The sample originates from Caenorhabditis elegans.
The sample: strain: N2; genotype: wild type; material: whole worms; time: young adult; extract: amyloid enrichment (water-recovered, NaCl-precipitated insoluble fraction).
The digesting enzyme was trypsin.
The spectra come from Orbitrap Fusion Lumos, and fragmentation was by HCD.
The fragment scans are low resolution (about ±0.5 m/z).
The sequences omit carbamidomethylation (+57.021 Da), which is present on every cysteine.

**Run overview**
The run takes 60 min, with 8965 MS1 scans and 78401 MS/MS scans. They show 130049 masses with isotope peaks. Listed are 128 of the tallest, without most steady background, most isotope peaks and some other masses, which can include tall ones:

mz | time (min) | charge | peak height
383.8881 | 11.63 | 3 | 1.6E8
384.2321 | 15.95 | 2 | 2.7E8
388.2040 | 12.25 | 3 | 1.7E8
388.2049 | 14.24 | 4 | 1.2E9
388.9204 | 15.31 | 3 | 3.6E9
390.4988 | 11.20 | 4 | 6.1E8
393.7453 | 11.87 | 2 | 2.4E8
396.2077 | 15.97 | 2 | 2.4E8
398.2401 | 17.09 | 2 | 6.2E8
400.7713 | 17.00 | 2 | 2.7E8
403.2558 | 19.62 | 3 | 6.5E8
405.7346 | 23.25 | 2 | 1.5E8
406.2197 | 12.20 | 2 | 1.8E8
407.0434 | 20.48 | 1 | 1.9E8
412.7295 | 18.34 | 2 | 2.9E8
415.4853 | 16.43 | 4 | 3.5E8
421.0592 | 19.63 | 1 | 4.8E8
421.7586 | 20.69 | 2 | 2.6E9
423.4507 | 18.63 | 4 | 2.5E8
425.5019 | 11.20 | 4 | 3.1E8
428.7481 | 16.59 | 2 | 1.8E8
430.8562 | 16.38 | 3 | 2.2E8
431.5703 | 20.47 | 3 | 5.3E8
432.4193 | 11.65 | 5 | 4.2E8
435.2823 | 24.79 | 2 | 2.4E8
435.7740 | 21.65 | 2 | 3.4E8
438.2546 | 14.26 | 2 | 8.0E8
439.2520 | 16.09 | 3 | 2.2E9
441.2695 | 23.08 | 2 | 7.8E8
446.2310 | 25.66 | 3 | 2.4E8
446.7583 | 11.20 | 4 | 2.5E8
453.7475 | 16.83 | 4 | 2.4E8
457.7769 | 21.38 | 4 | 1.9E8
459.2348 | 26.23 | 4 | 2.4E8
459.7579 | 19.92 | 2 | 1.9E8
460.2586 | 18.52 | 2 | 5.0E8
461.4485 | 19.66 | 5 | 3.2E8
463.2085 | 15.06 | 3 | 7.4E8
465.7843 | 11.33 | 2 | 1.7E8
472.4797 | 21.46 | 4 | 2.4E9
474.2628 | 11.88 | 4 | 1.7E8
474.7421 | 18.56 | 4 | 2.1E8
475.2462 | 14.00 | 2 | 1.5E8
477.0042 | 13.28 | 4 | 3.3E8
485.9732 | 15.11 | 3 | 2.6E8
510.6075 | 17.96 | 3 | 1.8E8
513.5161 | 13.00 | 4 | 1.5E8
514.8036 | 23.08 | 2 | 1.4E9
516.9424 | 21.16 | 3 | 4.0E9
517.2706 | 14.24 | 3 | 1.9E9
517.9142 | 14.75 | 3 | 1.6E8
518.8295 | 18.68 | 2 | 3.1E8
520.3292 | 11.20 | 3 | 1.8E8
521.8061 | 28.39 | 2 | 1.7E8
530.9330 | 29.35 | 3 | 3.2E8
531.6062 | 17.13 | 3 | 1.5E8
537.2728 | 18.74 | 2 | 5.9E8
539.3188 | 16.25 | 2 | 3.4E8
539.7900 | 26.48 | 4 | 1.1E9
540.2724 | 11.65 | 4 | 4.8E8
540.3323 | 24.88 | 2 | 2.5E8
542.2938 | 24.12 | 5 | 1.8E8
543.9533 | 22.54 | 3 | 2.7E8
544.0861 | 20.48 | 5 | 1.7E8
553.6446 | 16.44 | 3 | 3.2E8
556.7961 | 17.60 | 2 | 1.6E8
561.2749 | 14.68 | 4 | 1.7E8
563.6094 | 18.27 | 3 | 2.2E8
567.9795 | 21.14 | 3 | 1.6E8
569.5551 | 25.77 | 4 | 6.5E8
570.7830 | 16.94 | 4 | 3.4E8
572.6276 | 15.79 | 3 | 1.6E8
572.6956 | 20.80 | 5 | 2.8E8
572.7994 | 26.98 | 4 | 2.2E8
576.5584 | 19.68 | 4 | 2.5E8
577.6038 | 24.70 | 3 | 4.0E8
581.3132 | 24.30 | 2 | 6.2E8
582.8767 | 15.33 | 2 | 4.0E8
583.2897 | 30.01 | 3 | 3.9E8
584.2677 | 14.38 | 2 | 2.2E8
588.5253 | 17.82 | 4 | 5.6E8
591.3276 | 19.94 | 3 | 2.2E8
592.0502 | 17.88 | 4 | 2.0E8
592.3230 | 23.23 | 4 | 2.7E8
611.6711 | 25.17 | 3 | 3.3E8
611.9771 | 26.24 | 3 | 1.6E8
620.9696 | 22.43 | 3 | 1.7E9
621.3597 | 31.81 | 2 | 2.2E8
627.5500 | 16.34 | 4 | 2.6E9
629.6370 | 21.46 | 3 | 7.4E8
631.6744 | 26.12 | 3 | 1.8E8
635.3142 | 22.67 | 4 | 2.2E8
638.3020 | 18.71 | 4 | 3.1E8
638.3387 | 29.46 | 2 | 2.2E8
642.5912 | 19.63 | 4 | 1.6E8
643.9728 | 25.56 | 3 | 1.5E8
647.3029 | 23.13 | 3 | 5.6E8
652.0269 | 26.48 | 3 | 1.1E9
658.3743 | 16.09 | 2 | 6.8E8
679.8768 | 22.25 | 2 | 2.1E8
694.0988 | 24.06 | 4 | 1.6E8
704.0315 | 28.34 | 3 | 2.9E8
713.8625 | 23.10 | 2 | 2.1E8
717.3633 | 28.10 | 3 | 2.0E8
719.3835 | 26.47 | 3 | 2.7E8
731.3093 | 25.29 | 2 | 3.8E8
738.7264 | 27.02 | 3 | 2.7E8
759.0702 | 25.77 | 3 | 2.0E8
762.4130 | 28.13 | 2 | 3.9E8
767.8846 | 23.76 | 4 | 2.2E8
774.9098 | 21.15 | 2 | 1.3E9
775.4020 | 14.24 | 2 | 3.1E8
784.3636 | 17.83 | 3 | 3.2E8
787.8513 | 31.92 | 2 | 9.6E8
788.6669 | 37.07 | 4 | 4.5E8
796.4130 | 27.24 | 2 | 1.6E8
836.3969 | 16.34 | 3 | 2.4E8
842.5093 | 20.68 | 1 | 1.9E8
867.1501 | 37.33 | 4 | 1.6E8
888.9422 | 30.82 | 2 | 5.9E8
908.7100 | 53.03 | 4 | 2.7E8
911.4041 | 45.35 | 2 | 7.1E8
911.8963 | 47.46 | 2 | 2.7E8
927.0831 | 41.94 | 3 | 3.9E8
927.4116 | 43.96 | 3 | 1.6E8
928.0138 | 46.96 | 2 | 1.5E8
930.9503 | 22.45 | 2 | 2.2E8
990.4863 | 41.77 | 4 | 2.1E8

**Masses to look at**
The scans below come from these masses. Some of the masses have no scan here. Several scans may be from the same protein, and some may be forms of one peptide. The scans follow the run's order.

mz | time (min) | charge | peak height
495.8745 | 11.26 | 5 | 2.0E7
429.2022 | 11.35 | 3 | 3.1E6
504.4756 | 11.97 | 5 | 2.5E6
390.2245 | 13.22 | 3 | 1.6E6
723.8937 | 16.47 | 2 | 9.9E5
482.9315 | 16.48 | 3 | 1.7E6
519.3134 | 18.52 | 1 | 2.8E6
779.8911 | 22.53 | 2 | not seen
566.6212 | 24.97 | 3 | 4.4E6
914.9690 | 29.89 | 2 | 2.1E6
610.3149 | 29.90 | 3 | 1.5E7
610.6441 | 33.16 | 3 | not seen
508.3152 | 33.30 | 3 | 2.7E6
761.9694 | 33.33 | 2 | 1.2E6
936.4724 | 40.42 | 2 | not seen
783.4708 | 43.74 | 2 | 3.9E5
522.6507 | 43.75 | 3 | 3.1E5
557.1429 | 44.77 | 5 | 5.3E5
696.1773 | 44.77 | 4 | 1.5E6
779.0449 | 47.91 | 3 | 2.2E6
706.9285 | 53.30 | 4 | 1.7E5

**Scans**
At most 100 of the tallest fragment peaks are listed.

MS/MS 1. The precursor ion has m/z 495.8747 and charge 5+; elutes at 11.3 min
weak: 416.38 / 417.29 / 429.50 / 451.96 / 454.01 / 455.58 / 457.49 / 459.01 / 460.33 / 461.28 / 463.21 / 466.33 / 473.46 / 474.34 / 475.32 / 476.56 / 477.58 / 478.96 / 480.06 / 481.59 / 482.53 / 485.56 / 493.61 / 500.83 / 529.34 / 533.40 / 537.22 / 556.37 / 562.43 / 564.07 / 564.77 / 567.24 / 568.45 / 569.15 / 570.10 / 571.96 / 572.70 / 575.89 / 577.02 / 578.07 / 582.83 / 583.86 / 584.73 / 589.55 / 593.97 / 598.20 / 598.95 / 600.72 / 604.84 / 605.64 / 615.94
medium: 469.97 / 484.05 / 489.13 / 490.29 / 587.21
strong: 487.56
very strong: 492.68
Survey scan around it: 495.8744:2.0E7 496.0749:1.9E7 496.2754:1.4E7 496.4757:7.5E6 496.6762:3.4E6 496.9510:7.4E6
Putative peptide: not identified

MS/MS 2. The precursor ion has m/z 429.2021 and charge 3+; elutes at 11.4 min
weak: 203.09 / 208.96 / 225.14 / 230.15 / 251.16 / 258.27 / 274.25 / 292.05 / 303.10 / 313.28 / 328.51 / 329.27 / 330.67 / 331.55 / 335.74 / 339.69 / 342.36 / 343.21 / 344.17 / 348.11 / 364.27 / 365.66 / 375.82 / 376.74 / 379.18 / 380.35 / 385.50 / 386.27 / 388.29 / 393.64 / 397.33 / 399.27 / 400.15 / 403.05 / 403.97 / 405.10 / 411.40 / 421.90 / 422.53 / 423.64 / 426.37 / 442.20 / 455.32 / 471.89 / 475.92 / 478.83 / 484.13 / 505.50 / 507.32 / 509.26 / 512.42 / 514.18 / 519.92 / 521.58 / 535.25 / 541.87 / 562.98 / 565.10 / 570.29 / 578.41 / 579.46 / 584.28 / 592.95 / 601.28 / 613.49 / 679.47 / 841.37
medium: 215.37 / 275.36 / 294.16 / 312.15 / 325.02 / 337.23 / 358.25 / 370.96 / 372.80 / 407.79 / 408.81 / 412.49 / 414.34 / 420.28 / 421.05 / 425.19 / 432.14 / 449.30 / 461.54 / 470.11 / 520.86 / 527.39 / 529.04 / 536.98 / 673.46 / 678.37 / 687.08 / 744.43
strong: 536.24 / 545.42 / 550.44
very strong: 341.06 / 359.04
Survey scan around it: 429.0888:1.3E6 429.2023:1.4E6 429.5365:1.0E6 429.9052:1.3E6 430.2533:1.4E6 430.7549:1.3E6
Putative peptide: TIDDYQTHHR - near certain
Fragment ions: b2 = 215.37 | y2 = 312.15 | y5^2 = 339.69 | y3 = 449.30 | y8^2 = 536.24 | y4 = 550.44 | y5 = 678.37 | y5+i = 679.47 | y6 = 841.37

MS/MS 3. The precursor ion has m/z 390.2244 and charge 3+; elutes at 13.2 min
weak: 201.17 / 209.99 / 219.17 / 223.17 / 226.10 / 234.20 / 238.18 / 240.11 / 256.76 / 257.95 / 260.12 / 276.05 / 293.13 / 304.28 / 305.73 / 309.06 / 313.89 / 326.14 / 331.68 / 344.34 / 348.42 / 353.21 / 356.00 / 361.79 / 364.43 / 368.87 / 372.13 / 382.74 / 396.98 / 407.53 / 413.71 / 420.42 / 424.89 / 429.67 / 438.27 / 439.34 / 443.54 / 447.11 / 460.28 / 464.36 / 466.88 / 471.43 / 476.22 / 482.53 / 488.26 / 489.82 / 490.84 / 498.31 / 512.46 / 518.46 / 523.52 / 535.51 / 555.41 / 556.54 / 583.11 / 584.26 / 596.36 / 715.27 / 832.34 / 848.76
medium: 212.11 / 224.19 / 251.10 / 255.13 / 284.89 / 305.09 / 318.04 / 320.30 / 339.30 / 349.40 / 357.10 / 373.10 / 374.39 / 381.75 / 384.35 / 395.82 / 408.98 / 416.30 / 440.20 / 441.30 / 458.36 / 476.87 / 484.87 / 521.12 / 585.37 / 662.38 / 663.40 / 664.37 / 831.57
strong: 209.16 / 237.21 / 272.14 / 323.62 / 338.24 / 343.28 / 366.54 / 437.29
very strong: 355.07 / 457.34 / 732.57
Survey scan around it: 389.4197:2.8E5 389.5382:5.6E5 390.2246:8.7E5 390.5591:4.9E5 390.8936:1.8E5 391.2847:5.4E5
Putative peptide: SIHVFKNAPR - near certain
Fragment ions: b2 = 201.17 | b4^2 = 219.17 | y2 = 272.14 | y8^3 = 323.62 | b3 = 338.24 | y3 = 343.28 | y6^2 = 366.54 | y7^2 = 416.30 | b4 = 437.29 | b4+i = 438.27 | y4 = 457.34 | y4+i = 458.36 | y8^2 = 484.87 | y5 = 585.37 | y6 = 732.57 | y7 = 831.57

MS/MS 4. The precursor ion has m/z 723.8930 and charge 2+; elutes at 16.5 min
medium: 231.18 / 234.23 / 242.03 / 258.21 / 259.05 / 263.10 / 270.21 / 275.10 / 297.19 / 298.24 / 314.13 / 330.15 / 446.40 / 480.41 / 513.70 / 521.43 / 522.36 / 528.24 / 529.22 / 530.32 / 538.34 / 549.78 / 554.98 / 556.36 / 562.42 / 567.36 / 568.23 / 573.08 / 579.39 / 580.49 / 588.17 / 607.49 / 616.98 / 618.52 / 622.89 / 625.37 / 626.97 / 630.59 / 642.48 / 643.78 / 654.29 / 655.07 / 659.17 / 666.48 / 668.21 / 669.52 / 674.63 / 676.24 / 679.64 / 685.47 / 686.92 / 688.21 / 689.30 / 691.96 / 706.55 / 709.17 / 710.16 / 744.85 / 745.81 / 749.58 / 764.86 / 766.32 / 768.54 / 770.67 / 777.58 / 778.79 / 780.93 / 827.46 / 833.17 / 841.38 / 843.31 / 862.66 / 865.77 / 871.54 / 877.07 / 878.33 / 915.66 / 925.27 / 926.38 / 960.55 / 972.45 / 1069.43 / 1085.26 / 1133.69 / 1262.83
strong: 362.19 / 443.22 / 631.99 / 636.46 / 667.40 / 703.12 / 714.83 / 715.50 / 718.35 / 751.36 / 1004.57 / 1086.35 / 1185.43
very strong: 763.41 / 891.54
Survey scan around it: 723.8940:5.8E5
Putative peptide: LAEELKSNSLSQK - near certain
Fragment ions: y2 = 275.10 | b3 = 314.13 | y3 = 362.19 | b4 = 443.22 | y8^2 = 446.40 | b5-18 = 538.34 | b5 = 556.36 | y5 = 562.42 | y10^2 = 567.36 | y11^2 = 631.99 | y12^2 or b6-17 = 667.40 | y6 = 676.24 | parent-18^2 = 714.83 | y7 = 763.41 | y8 = 891.54 | b9 = 972.45 | y9 = 1004.57 | y10 = 1133.69

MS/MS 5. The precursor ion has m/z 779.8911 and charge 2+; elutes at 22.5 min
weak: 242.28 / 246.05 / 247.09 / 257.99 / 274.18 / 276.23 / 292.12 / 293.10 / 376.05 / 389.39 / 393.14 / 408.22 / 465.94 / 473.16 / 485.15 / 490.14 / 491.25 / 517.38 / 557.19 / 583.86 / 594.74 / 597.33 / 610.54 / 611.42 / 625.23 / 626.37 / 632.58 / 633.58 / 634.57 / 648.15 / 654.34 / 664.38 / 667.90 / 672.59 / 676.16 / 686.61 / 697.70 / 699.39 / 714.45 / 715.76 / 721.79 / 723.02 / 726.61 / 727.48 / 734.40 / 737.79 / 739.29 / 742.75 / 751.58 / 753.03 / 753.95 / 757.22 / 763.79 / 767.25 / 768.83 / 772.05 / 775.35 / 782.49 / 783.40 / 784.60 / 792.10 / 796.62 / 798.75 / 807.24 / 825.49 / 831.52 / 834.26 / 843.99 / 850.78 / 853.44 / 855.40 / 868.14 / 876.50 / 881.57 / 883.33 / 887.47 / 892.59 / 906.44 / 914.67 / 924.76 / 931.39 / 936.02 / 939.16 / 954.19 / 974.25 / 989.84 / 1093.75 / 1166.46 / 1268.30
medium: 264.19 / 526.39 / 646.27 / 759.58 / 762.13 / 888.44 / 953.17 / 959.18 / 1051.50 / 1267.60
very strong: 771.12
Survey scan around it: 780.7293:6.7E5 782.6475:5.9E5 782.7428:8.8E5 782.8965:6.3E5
Putative peptide: QYTDYEIEKITR - near certain
Fragment ions: a2 = 264.19 | b2-18 = 274.18 | y2 = 276.23 | b2 = 292.12 | b3-17 = 376.05 | b3 = 393.14 | b4-18 = 490.14 | b4-17 = 491.25 | y4 = 517.38 | y8^2 = 526.39 | y5 = 646.27 | b5-17 = 654.34 | y6 = 759.58 | parent-18^2 = 771.12 | y7 = 888.44 | y8 = 1051.50 | y9 = 1166.46 | y10 = 1267.60

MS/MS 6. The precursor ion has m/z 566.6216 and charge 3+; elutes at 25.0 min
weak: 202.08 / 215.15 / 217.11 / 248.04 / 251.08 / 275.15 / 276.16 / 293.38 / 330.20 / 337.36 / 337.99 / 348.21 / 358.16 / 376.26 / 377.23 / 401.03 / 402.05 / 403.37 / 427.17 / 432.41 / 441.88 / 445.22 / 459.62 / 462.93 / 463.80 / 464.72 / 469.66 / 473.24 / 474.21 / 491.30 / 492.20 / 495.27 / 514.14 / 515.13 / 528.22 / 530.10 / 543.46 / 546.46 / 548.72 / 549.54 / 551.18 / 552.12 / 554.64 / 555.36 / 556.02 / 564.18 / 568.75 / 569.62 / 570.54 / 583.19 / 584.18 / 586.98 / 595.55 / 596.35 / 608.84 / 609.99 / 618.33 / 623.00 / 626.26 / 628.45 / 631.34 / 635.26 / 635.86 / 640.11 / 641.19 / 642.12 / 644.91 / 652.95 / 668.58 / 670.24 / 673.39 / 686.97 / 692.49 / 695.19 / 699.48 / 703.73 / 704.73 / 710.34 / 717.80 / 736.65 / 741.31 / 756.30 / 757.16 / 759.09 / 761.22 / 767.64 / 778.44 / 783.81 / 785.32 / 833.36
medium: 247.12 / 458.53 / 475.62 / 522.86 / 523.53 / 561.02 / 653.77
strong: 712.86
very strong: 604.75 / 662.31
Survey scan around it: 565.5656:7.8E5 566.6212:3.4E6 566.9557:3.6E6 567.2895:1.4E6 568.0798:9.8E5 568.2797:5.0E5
Putative peptide: [-17.0265]-QYTDYEIEKITRR - near certain
Fragment ions: a2 = 247.12 | b2 = 275.15 | b3 = 376.26 | b3+i = 377.23 | y7^2 = 458.53 | y11-18^3 or y11-17^3 = 469.66 | b4-18 = 473.24 | b4-18+i = 474.21 | y11^3 = 475.62 | b4 = 491.30 | b4+i = 492.20 | y8^2 = 522.86 | parent-18^3 = 561.02 | y9^2 = 604.75 | y10-18^2 = 652.95 | y10^2 = 662.31 | y11-18^2 = 703.73 | y11^2 = 712.86

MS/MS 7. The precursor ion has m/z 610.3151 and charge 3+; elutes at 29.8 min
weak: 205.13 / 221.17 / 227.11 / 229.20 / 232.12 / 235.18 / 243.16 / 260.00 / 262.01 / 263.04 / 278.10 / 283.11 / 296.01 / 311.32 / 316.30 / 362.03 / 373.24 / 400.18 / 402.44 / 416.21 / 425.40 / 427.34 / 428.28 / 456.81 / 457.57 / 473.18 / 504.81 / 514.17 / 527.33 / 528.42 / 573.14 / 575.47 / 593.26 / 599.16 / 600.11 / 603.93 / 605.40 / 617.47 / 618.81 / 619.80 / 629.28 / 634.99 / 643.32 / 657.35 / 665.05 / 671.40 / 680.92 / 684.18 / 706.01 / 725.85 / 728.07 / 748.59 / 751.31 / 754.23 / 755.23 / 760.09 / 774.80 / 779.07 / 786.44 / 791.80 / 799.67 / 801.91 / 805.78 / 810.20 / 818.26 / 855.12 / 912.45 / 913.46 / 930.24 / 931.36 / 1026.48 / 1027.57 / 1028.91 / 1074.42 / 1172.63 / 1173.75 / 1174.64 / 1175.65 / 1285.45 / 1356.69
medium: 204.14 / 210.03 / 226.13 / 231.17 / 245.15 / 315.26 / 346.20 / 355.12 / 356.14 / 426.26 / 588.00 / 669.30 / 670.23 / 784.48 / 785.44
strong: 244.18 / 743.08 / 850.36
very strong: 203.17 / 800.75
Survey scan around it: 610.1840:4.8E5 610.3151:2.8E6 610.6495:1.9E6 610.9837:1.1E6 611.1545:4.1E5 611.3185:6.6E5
Putative peptide: MVDFYFNKGAEVIAPK - near certain
Fragment ions: a2 = 203.17 | y2-18 = 226.13 | b2 = 231.17 | y2 = 244.18 | y3 = 315.26 | b3 = 346.20 | y9^2 = 456.81 | y10^2 or b8-18^2 = 514.17 | y5 = 527.33 | y12^2 = 669.30 | y8 = 784.48 | b8-18 = 1027.57 | y11 = 1173.75 | y11+i = 1174.64

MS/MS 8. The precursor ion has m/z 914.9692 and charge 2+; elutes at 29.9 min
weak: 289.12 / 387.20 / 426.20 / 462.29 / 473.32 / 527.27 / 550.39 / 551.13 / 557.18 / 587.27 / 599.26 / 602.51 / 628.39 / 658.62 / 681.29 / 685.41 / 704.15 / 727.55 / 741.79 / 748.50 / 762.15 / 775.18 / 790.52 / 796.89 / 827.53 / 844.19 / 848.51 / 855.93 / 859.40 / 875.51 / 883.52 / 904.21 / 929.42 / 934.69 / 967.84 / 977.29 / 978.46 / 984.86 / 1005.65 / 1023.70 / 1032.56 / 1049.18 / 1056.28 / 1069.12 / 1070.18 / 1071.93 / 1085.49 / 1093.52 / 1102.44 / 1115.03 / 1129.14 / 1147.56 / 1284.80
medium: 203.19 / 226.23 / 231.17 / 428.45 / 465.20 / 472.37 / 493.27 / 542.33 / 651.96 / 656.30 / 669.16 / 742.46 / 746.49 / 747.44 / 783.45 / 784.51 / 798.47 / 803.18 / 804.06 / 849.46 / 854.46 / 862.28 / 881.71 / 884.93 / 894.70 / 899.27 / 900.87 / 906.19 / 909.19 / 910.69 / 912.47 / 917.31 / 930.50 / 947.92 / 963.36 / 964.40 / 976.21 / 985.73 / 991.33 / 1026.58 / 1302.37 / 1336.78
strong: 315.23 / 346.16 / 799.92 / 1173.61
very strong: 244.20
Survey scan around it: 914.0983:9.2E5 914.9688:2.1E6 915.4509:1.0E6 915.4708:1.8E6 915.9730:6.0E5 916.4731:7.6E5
The same neutral mass as scan 7, in a different charge state and at about the same time. Shared peaks include scan 7's b2, b3, y2, y3, y5 and y8.
Putative peptide: MVDFYFNKGAEVIAPK - near certain
Fragment ions: a2 = 203.19 | y2-18 = 226.23 | b2 = 231.17 | y2 = 244.20 | y3 = 315.23 | b3 = 346.16 | y4 = 428.45 | a4 = 465.20 | b4 = 493.27 | y5 = 527.27 | y11^2 or b10^2 = 587.27 | a5 = 628.39 | b5 = 656.30 | y7 = 727.55 | y13^2 = 742.46 | y8 = 784.51 | y14^2 = 799.92 | y15^2 = 849.46 | parent-18^2 = 906.19 | y9 = 912.47 | b7 = 917.31 | y10 = 1026.58 | b9-17 = 1085.49 | b9 = 1102.44 | y11 or b10 = 1173.61 | y12 = 1336.78

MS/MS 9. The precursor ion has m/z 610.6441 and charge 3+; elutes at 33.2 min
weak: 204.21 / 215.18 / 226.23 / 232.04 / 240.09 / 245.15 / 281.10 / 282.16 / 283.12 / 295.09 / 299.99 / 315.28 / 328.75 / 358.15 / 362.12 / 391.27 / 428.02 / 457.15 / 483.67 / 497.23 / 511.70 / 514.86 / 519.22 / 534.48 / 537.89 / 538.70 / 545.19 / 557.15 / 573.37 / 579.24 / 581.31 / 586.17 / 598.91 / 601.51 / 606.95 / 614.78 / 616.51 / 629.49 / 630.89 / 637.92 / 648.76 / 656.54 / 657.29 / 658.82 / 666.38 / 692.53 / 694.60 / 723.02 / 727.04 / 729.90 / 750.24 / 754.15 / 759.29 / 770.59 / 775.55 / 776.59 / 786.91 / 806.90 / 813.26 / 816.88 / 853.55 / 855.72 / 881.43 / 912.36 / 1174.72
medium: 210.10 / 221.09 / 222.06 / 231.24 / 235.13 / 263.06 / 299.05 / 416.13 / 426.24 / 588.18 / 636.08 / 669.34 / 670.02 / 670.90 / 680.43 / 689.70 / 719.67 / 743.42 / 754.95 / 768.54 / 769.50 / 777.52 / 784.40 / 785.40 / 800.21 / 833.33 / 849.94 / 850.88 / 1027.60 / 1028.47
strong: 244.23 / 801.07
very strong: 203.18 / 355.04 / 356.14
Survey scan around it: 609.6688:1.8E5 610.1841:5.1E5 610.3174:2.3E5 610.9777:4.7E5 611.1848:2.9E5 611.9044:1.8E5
Compared with scan 8, the neutral mass is about 0.99 Da heavier. Shared peaks include that scan's b2, y2, y3, y8 and y15^2.
Putative peptide: MVDFYFN[+0.9840]KGAEVIAPK - very likely
Fragment ions: a2 = 203.18 | y2-18 = 226.23 | b2 = 231.24 | y2 = 244.23 | y3 = 315.28 | y9^2 = 457.15 | y11^2 or b10^2 = 588.18 | y6 = 656.54 | y12^2 = 669.34 | y8 = 784.40 | y8+i = 785.40 | y15^2 = 849.94 | y10 = 1027.60 | b8-18 = 1028.47

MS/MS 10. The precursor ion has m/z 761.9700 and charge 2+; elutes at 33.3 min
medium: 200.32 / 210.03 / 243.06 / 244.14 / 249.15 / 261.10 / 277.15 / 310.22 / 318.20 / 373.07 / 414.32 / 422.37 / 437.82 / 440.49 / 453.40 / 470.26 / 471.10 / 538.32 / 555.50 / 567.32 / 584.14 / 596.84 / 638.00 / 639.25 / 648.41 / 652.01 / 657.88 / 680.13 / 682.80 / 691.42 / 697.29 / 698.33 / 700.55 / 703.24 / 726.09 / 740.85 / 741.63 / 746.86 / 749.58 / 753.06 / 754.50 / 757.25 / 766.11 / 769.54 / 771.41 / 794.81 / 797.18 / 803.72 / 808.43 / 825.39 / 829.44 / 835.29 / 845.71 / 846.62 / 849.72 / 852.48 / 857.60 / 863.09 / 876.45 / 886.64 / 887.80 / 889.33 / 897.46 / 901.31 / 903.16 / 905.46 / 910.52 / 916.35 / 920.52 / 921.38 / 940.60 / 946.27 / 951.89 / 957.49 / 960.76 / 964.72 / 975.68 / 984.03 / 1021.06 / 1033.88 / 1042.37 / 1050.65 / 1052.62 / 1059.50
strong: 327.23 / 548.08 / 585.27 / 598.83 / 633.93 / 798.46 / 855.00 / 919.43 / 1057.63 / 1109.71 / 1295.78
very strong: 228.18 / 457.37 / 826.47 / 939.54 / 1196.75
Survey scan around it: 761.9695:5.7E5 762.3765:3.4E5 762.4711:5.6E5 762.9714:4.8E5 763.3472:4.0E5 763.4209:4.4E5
Putative peptide: NLVSGILGAIKPVNK - near certain
Fragment ions: b2-18 = 210.03 | b2 = 228.18 | y2-18 = 243.06 | y2-17 = 244.14 | y2 = 261.10 | b3-17 = 310.22 | b3 = 327.23 | b4 = 414.32 | y4 = 457.37 | y11^2 = 555.50 | b6-17 or y5-18 = 567.32 | b6 = 584.14 | y5 = 585.27 | y12^2 = 598.83 | y13^2 = 648.41 | b7 = 697.29 | parent-18^2 = 753.06 | b8 = 754.50 | y7 = 769.54 | b9 = 825.39 | y8 = 826.47 | y9 = 939.54 | y9+i = 940.60 | y10 = 1052.62 | y11 = 1109.71 | y12 = 1196.75 | y13 = 1295.78

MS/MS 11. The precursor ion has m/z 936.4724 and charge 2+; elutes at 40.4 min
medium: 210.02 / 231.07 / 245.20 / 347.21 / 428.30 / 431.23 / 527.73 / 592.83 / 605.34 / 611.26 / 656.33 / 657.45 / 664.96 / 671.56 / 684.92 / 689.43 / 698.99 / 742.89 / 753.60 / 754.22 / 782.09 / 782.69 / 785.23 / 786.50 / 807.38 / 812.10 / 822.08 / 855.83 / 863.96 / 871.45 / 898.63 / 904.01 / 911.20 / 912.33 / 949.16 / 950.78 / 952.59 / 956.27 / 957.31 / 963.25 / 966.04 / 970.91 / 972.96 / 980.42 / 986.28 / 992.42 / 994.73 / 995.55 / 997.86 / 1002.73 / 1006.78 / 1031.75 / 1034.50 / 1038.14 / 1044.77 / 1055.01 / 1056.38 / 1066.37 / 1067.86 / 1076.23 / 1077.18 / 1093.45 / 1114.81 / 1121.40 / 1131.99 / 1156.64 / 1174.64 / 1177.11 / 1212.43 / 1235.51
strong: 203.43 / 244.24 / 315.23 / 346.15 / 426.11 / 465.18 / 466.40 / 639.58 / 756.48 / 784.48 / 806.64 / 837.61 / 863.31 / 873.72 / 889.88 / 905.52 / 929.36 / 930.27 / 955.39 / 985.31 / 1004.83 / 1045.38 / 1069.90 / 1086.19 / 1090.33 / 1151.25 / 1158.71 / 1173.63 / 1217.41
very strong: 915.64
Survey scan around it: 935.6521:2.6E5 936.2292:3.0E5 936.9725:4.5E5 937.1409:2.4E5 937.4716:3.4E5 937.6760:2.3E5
Putative peptide: no peptide assigned

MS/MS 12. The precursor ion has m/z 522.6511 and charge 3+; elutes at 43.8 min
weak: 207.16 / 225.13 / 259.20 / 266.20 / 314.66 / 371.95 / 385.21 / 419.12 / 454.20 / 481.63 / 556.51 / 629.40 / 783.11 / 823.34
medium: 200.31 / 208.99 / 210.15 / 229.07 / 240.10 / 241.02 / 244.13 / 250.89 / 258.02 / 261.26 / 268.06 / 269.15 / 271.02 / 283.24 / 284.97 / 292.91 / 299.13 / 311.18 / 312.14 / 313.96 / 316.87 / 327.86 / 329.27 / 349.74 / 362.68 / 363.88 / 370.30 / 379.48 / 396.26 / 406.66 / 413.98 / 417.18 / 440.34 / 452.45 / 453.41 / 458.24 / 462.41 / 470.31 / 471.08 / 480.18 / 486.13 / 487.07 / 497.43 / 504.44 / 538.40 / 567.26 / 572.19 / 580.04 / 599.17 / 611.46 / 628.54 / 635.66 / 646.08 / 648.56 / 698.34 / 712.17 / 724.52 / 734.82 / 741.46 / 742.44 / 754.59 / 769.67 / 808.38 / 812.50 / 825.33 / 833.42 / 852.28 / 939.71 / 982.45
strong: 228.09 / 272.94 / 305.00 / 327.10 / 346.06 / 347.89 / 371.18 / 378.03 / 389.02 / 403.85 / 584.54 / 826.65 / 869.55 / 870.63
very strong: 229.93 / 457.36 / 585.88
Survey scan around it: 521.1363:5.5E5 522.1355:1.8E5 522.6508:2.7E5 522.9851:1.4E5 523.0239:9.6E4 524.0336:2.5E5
Compared with scan 10, the neutral mass is about 43.01 Da heavier. Recurring here: scan 10's b2, b3, b6, b8, y2 and y4. Shifted by that mass: that scan's y5 to 628.54, y7 to 812.50, y8 to 869.55.
Putative peptide: NLVSGILGAIK[+43.0058]PVNK - very likely
Fragment ions: b2 = 228.09 | y2 = 261.26 | b3 = 327.10 | b8^2 = 378.03 | b4-18 = 396.26 | y4 = 457.36 | y4+i = 458.24 | b6 = 584.54 | y5 = 628.54 | y5+i = 629.40 | y6 = 741.46 | b8 = 754.59 | y7 = 812.50 | y8 = 869.55 | y8+i = 870.63

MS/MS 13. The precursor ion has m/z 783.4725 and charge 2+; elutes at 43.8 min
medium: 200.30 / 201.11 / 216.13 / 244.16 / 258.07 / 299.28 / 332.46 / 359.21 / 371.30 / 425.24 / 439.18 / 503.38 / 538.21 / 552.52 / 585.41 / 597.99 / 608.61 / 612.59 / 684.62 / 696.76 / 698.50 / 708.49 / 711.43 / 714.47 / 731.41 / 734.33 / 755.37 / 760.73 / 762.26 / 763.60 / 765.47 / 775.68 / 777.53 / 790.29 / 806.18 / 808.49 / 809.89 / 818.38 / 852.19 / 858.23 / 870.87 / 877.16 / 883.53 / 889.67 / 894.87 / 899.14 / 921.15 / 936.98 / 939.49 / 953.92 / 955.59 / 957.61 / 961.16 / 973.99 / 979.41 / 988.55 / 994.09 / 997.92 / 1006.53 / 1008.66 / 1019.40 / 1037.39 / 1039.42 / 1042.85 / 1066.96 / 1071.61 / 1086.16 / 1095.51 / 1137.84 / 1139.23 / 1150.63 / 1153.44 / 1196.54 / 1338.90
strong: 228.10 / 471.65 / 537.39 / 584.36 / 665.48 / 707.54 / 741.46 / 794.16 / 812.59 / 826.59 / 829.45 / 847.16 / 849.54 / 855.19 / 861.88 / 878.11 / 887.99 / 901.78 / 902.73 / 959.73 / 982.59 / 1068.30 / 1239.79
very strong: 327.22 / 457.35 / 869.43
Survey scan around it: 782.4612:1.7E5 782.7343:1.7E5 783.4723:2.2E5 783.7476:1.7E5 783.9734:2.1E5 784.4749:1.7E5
Same neutral mass as scan 12, at another charge and at about the same time. Recurring here: scan 12's b2, b3, b6, y4, y6, y7 and y8.
Putative peptide: NLVSGILGAIK[+43.0058]PVNK - very likely
Fragment ions: b2 = 228.10 | y2-17 = 244.16 | a3 = 299.28 | b3 = 327.22 | y4 = 457.35 | b6 = 584.36 | y6 = 741.46 | b9-17 = 808.49 | y7 = 812.59 | y8 = 869.43 | y9 = 982.59 | y12 = 1239.79 | y13 = 1338.90

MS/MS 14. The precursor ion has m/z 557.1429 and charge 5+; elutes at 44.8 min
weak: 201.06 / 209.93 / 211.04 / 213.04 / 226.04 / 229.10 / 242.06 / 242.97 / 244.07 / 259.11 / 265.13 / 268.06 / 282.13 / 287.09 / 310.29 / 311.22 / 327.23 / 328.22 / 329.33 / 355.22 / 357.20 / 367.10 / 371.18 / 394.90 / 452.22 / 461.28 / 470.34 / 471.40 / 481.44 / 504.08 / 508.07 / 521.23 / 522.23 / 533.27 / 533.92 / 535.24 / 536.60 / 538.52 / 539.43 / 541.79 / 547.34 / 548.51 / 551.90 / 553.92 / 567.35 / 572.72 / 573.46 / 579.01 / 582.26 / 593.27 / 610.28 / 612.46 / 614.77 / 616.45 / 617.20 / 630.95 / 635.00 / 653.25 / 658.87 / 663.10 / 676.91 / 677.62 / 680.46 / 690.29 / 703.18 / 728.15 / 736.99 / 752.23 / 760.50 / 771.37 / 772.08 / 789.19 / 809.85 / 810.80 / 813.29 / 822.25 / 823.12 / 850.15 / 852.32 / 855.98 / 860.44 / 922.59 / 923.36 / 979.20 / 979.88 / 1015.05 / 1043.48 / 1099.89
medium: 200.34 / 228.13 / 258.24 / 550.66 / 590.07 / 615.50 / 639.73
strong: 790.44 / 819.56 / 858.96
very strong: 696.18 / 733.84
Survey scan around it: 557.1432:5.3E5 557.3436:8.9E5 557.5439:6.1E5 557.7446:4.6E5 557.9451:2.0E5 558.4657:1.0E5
Putative peptide: NLVSGILGAIKPVNKVLYITFPIRR - near certain
Fragment ions: b2 = 228.13 | b3 = 327.23 | b5 = 471.40 | y9^2 = 590.07 | y15^3 = 615.50 | y10^2 = 639.73 | y17^3 = 676.91 | y18^3 = 696.18 | y19^3 = 733.84 | y12^2 = 760.50 | y21^3 = 790.44 | y22^3 = 819.56 | b17^2 or y14^2 = 858.96 | y15^2 = 922.59

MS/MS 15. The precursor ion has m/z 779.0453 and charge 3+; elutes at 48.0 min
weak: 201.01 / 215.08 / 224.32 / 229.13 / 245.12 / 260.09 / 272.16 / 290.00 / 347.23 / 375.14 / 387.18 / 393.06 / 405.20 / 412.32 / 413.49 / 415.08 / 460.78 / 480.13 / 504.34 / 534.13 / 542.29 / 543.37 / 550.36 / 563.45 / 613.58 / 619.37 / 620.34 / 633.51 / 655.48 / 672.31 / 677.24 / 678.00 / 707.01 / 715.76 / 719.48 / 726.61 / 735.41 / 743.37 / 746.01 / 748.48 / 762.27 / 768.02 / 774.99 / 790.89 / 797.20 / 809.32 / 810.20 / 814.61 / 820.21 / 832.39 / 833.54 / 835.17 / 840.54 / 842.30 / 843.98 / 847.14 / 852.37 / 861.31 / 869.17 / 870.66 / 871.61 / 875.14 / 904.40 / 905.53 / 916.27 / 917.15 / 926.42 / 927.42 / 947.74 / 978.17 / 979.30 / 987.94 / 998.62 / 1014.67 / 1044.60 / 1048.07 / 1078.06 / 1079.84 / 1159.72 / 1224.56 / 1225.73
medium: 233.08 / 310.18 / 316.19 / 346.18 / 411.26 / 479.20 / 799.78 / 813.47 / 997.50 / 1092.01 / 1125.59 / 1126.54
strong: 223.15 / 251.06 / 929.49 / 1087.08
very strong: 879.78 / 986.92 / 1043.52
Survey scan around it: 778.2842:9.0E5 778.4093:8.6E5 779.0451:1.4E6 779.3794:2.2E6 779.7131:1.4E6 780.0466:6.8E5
Putative peptide: YSLDVCEDEVKALSALMTYK - near certain
Fragment ions: a2 = 223.15 | b2-18 = 233.08 | b2 = 251.06 | y2 = 310.18 | b3-18 = 346.18 | y3 = 411.26 | y3+i = 412.32 | b4 = 479.20 | y4 = 542.29 | y10^2 = 563.45 | y14^2 = 799.78 | y7 = 813.47 | y7+i = 814.61 | y15^2 = 879.78 | y8 = 926.42 | y17^2 = 986.92 | y9 = 997.50 | y9+i = 998.62 | y10 = 1125.59 | y10+i = 1126.54

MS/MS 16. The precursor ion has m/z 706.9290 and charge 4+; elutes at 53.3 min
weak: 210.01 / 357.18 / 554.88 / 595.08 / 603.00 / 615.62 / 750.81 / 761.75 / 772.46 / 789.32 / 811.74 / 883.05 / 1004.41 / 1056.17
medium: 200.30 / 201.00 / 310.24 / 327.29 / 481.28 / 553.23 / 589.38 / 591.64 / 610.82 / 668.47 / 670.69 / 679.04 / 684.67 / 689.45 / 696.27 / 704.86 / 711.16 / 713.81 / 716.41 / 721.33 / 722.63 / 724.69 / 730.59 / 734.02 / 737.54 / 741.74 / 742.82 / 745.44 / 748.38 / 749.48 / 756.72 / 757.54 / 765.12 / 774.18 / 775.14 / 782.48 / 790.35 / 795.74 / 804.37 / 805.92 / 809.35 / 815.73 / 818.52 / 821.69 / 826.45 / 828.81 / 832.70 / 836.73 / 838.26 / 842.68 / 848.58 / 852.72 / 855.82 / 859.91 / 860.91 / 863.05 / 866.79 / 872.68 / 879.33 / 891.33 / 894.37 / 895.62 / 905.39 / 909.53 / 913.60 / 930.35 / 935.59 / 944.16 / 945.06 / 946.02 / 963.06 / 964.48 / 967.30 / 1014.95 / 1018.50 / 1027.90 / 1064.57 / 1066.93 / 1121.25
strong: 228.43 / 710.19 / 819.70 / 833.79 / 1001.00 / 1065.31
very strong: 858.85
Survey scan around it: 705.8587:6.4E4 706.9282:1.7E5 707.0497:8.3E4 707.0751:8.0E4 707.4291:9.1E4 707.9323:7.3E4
Relative to scan 14, this peptide measures about 43.01 Da heavier. The peaks in common include scan 14's b2 and b3. Shifted by that mass, divided by the ion's charge: that scan's y15^2 to 944.16, y22^3 to 833.79.
Putative peptide: NLVSGILGAIK[+43.0058]PVNKVLYITFPIRR - likely
Fragment ions: a2 = 200.30 | b2 = 228.43 | b3 = 327.29 | y18^3 or b14^2 = 710.19 | y22^3 = 833.79 | y14^2 = 858.85 | y15^2 = 944.16 | y16^2 = 1001.00 | y19^2 = 1121.25

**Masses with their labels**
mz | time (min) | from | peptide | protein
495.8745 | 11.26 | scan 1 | unknown | -
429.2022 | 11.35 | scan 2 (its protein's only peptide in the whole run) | TIDDYQTHHR | tmed-3 (rests on one peptide)
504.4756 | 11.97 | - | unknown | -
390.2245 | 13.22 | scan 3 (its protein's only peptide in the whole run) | SIHVFKNAPR | del-6 (rests on one peptide)
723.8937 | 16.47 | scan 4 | LAEELKSNSLSQK | gdh-1
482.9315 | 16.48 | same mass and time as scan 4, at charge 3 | LAEELKSNSLSQK | gdh-1
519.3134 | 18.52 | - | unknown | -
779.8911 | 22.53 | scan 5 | QYTDYEIEKITR | gdh-1
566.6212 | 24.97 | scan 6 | [-17.0265]-QYTDYEIEKITRR | gdh-1
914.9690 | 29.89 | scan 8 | MVDFYFNKGAEVIAPK | gdh-1
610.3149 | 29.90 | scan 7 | MVDFYFNKGAEVIAPK | gdh-1
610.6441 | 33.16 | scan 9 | MVDFYFN[+0.9840]KGAEVIAPK | gdh-1
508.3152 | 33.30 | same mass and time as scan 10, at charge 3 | NLVSGILGAIKPVNK | gdh-1
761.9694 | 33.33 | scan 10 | NLVSGILGAIKPVNK | gdh-1
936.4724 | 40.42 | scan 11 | unknown | -
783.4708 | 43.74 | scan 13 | NLVSGILGAIK[+43.0058]PVNK | gdh-1
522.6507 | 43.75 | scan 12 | NLVSGILGAIK[+43.0058]PVNK | gdh-1
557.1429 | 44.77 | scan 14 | NLVSGILGAIKPVNKVLYITFPIRR | gdh-1
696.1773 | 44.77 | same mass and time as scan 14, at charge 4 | NLVSGILGAIKPVNKVLYITFPIRR | gdh-1
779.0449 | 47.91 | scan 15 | YSLDVCEDEVKALSALMTYK | gdh-1
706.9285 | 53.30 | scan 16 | NLVSGILGAIK[+43.0058]PVNKVLYITFPIRR (uncertain) | gdh-1, if the peptide is right

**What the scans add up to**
- Scans 4, 5, 6, 7, 8, 9, 10, 12, 13, 14 and 15: 7 peptides of Glutamate dehydrogenase (gdh-1, Q23621). These scans cover residues 46-74, 78-102, 130-149 and 170-182 of its 536 residues. Scan 16 may belong here too.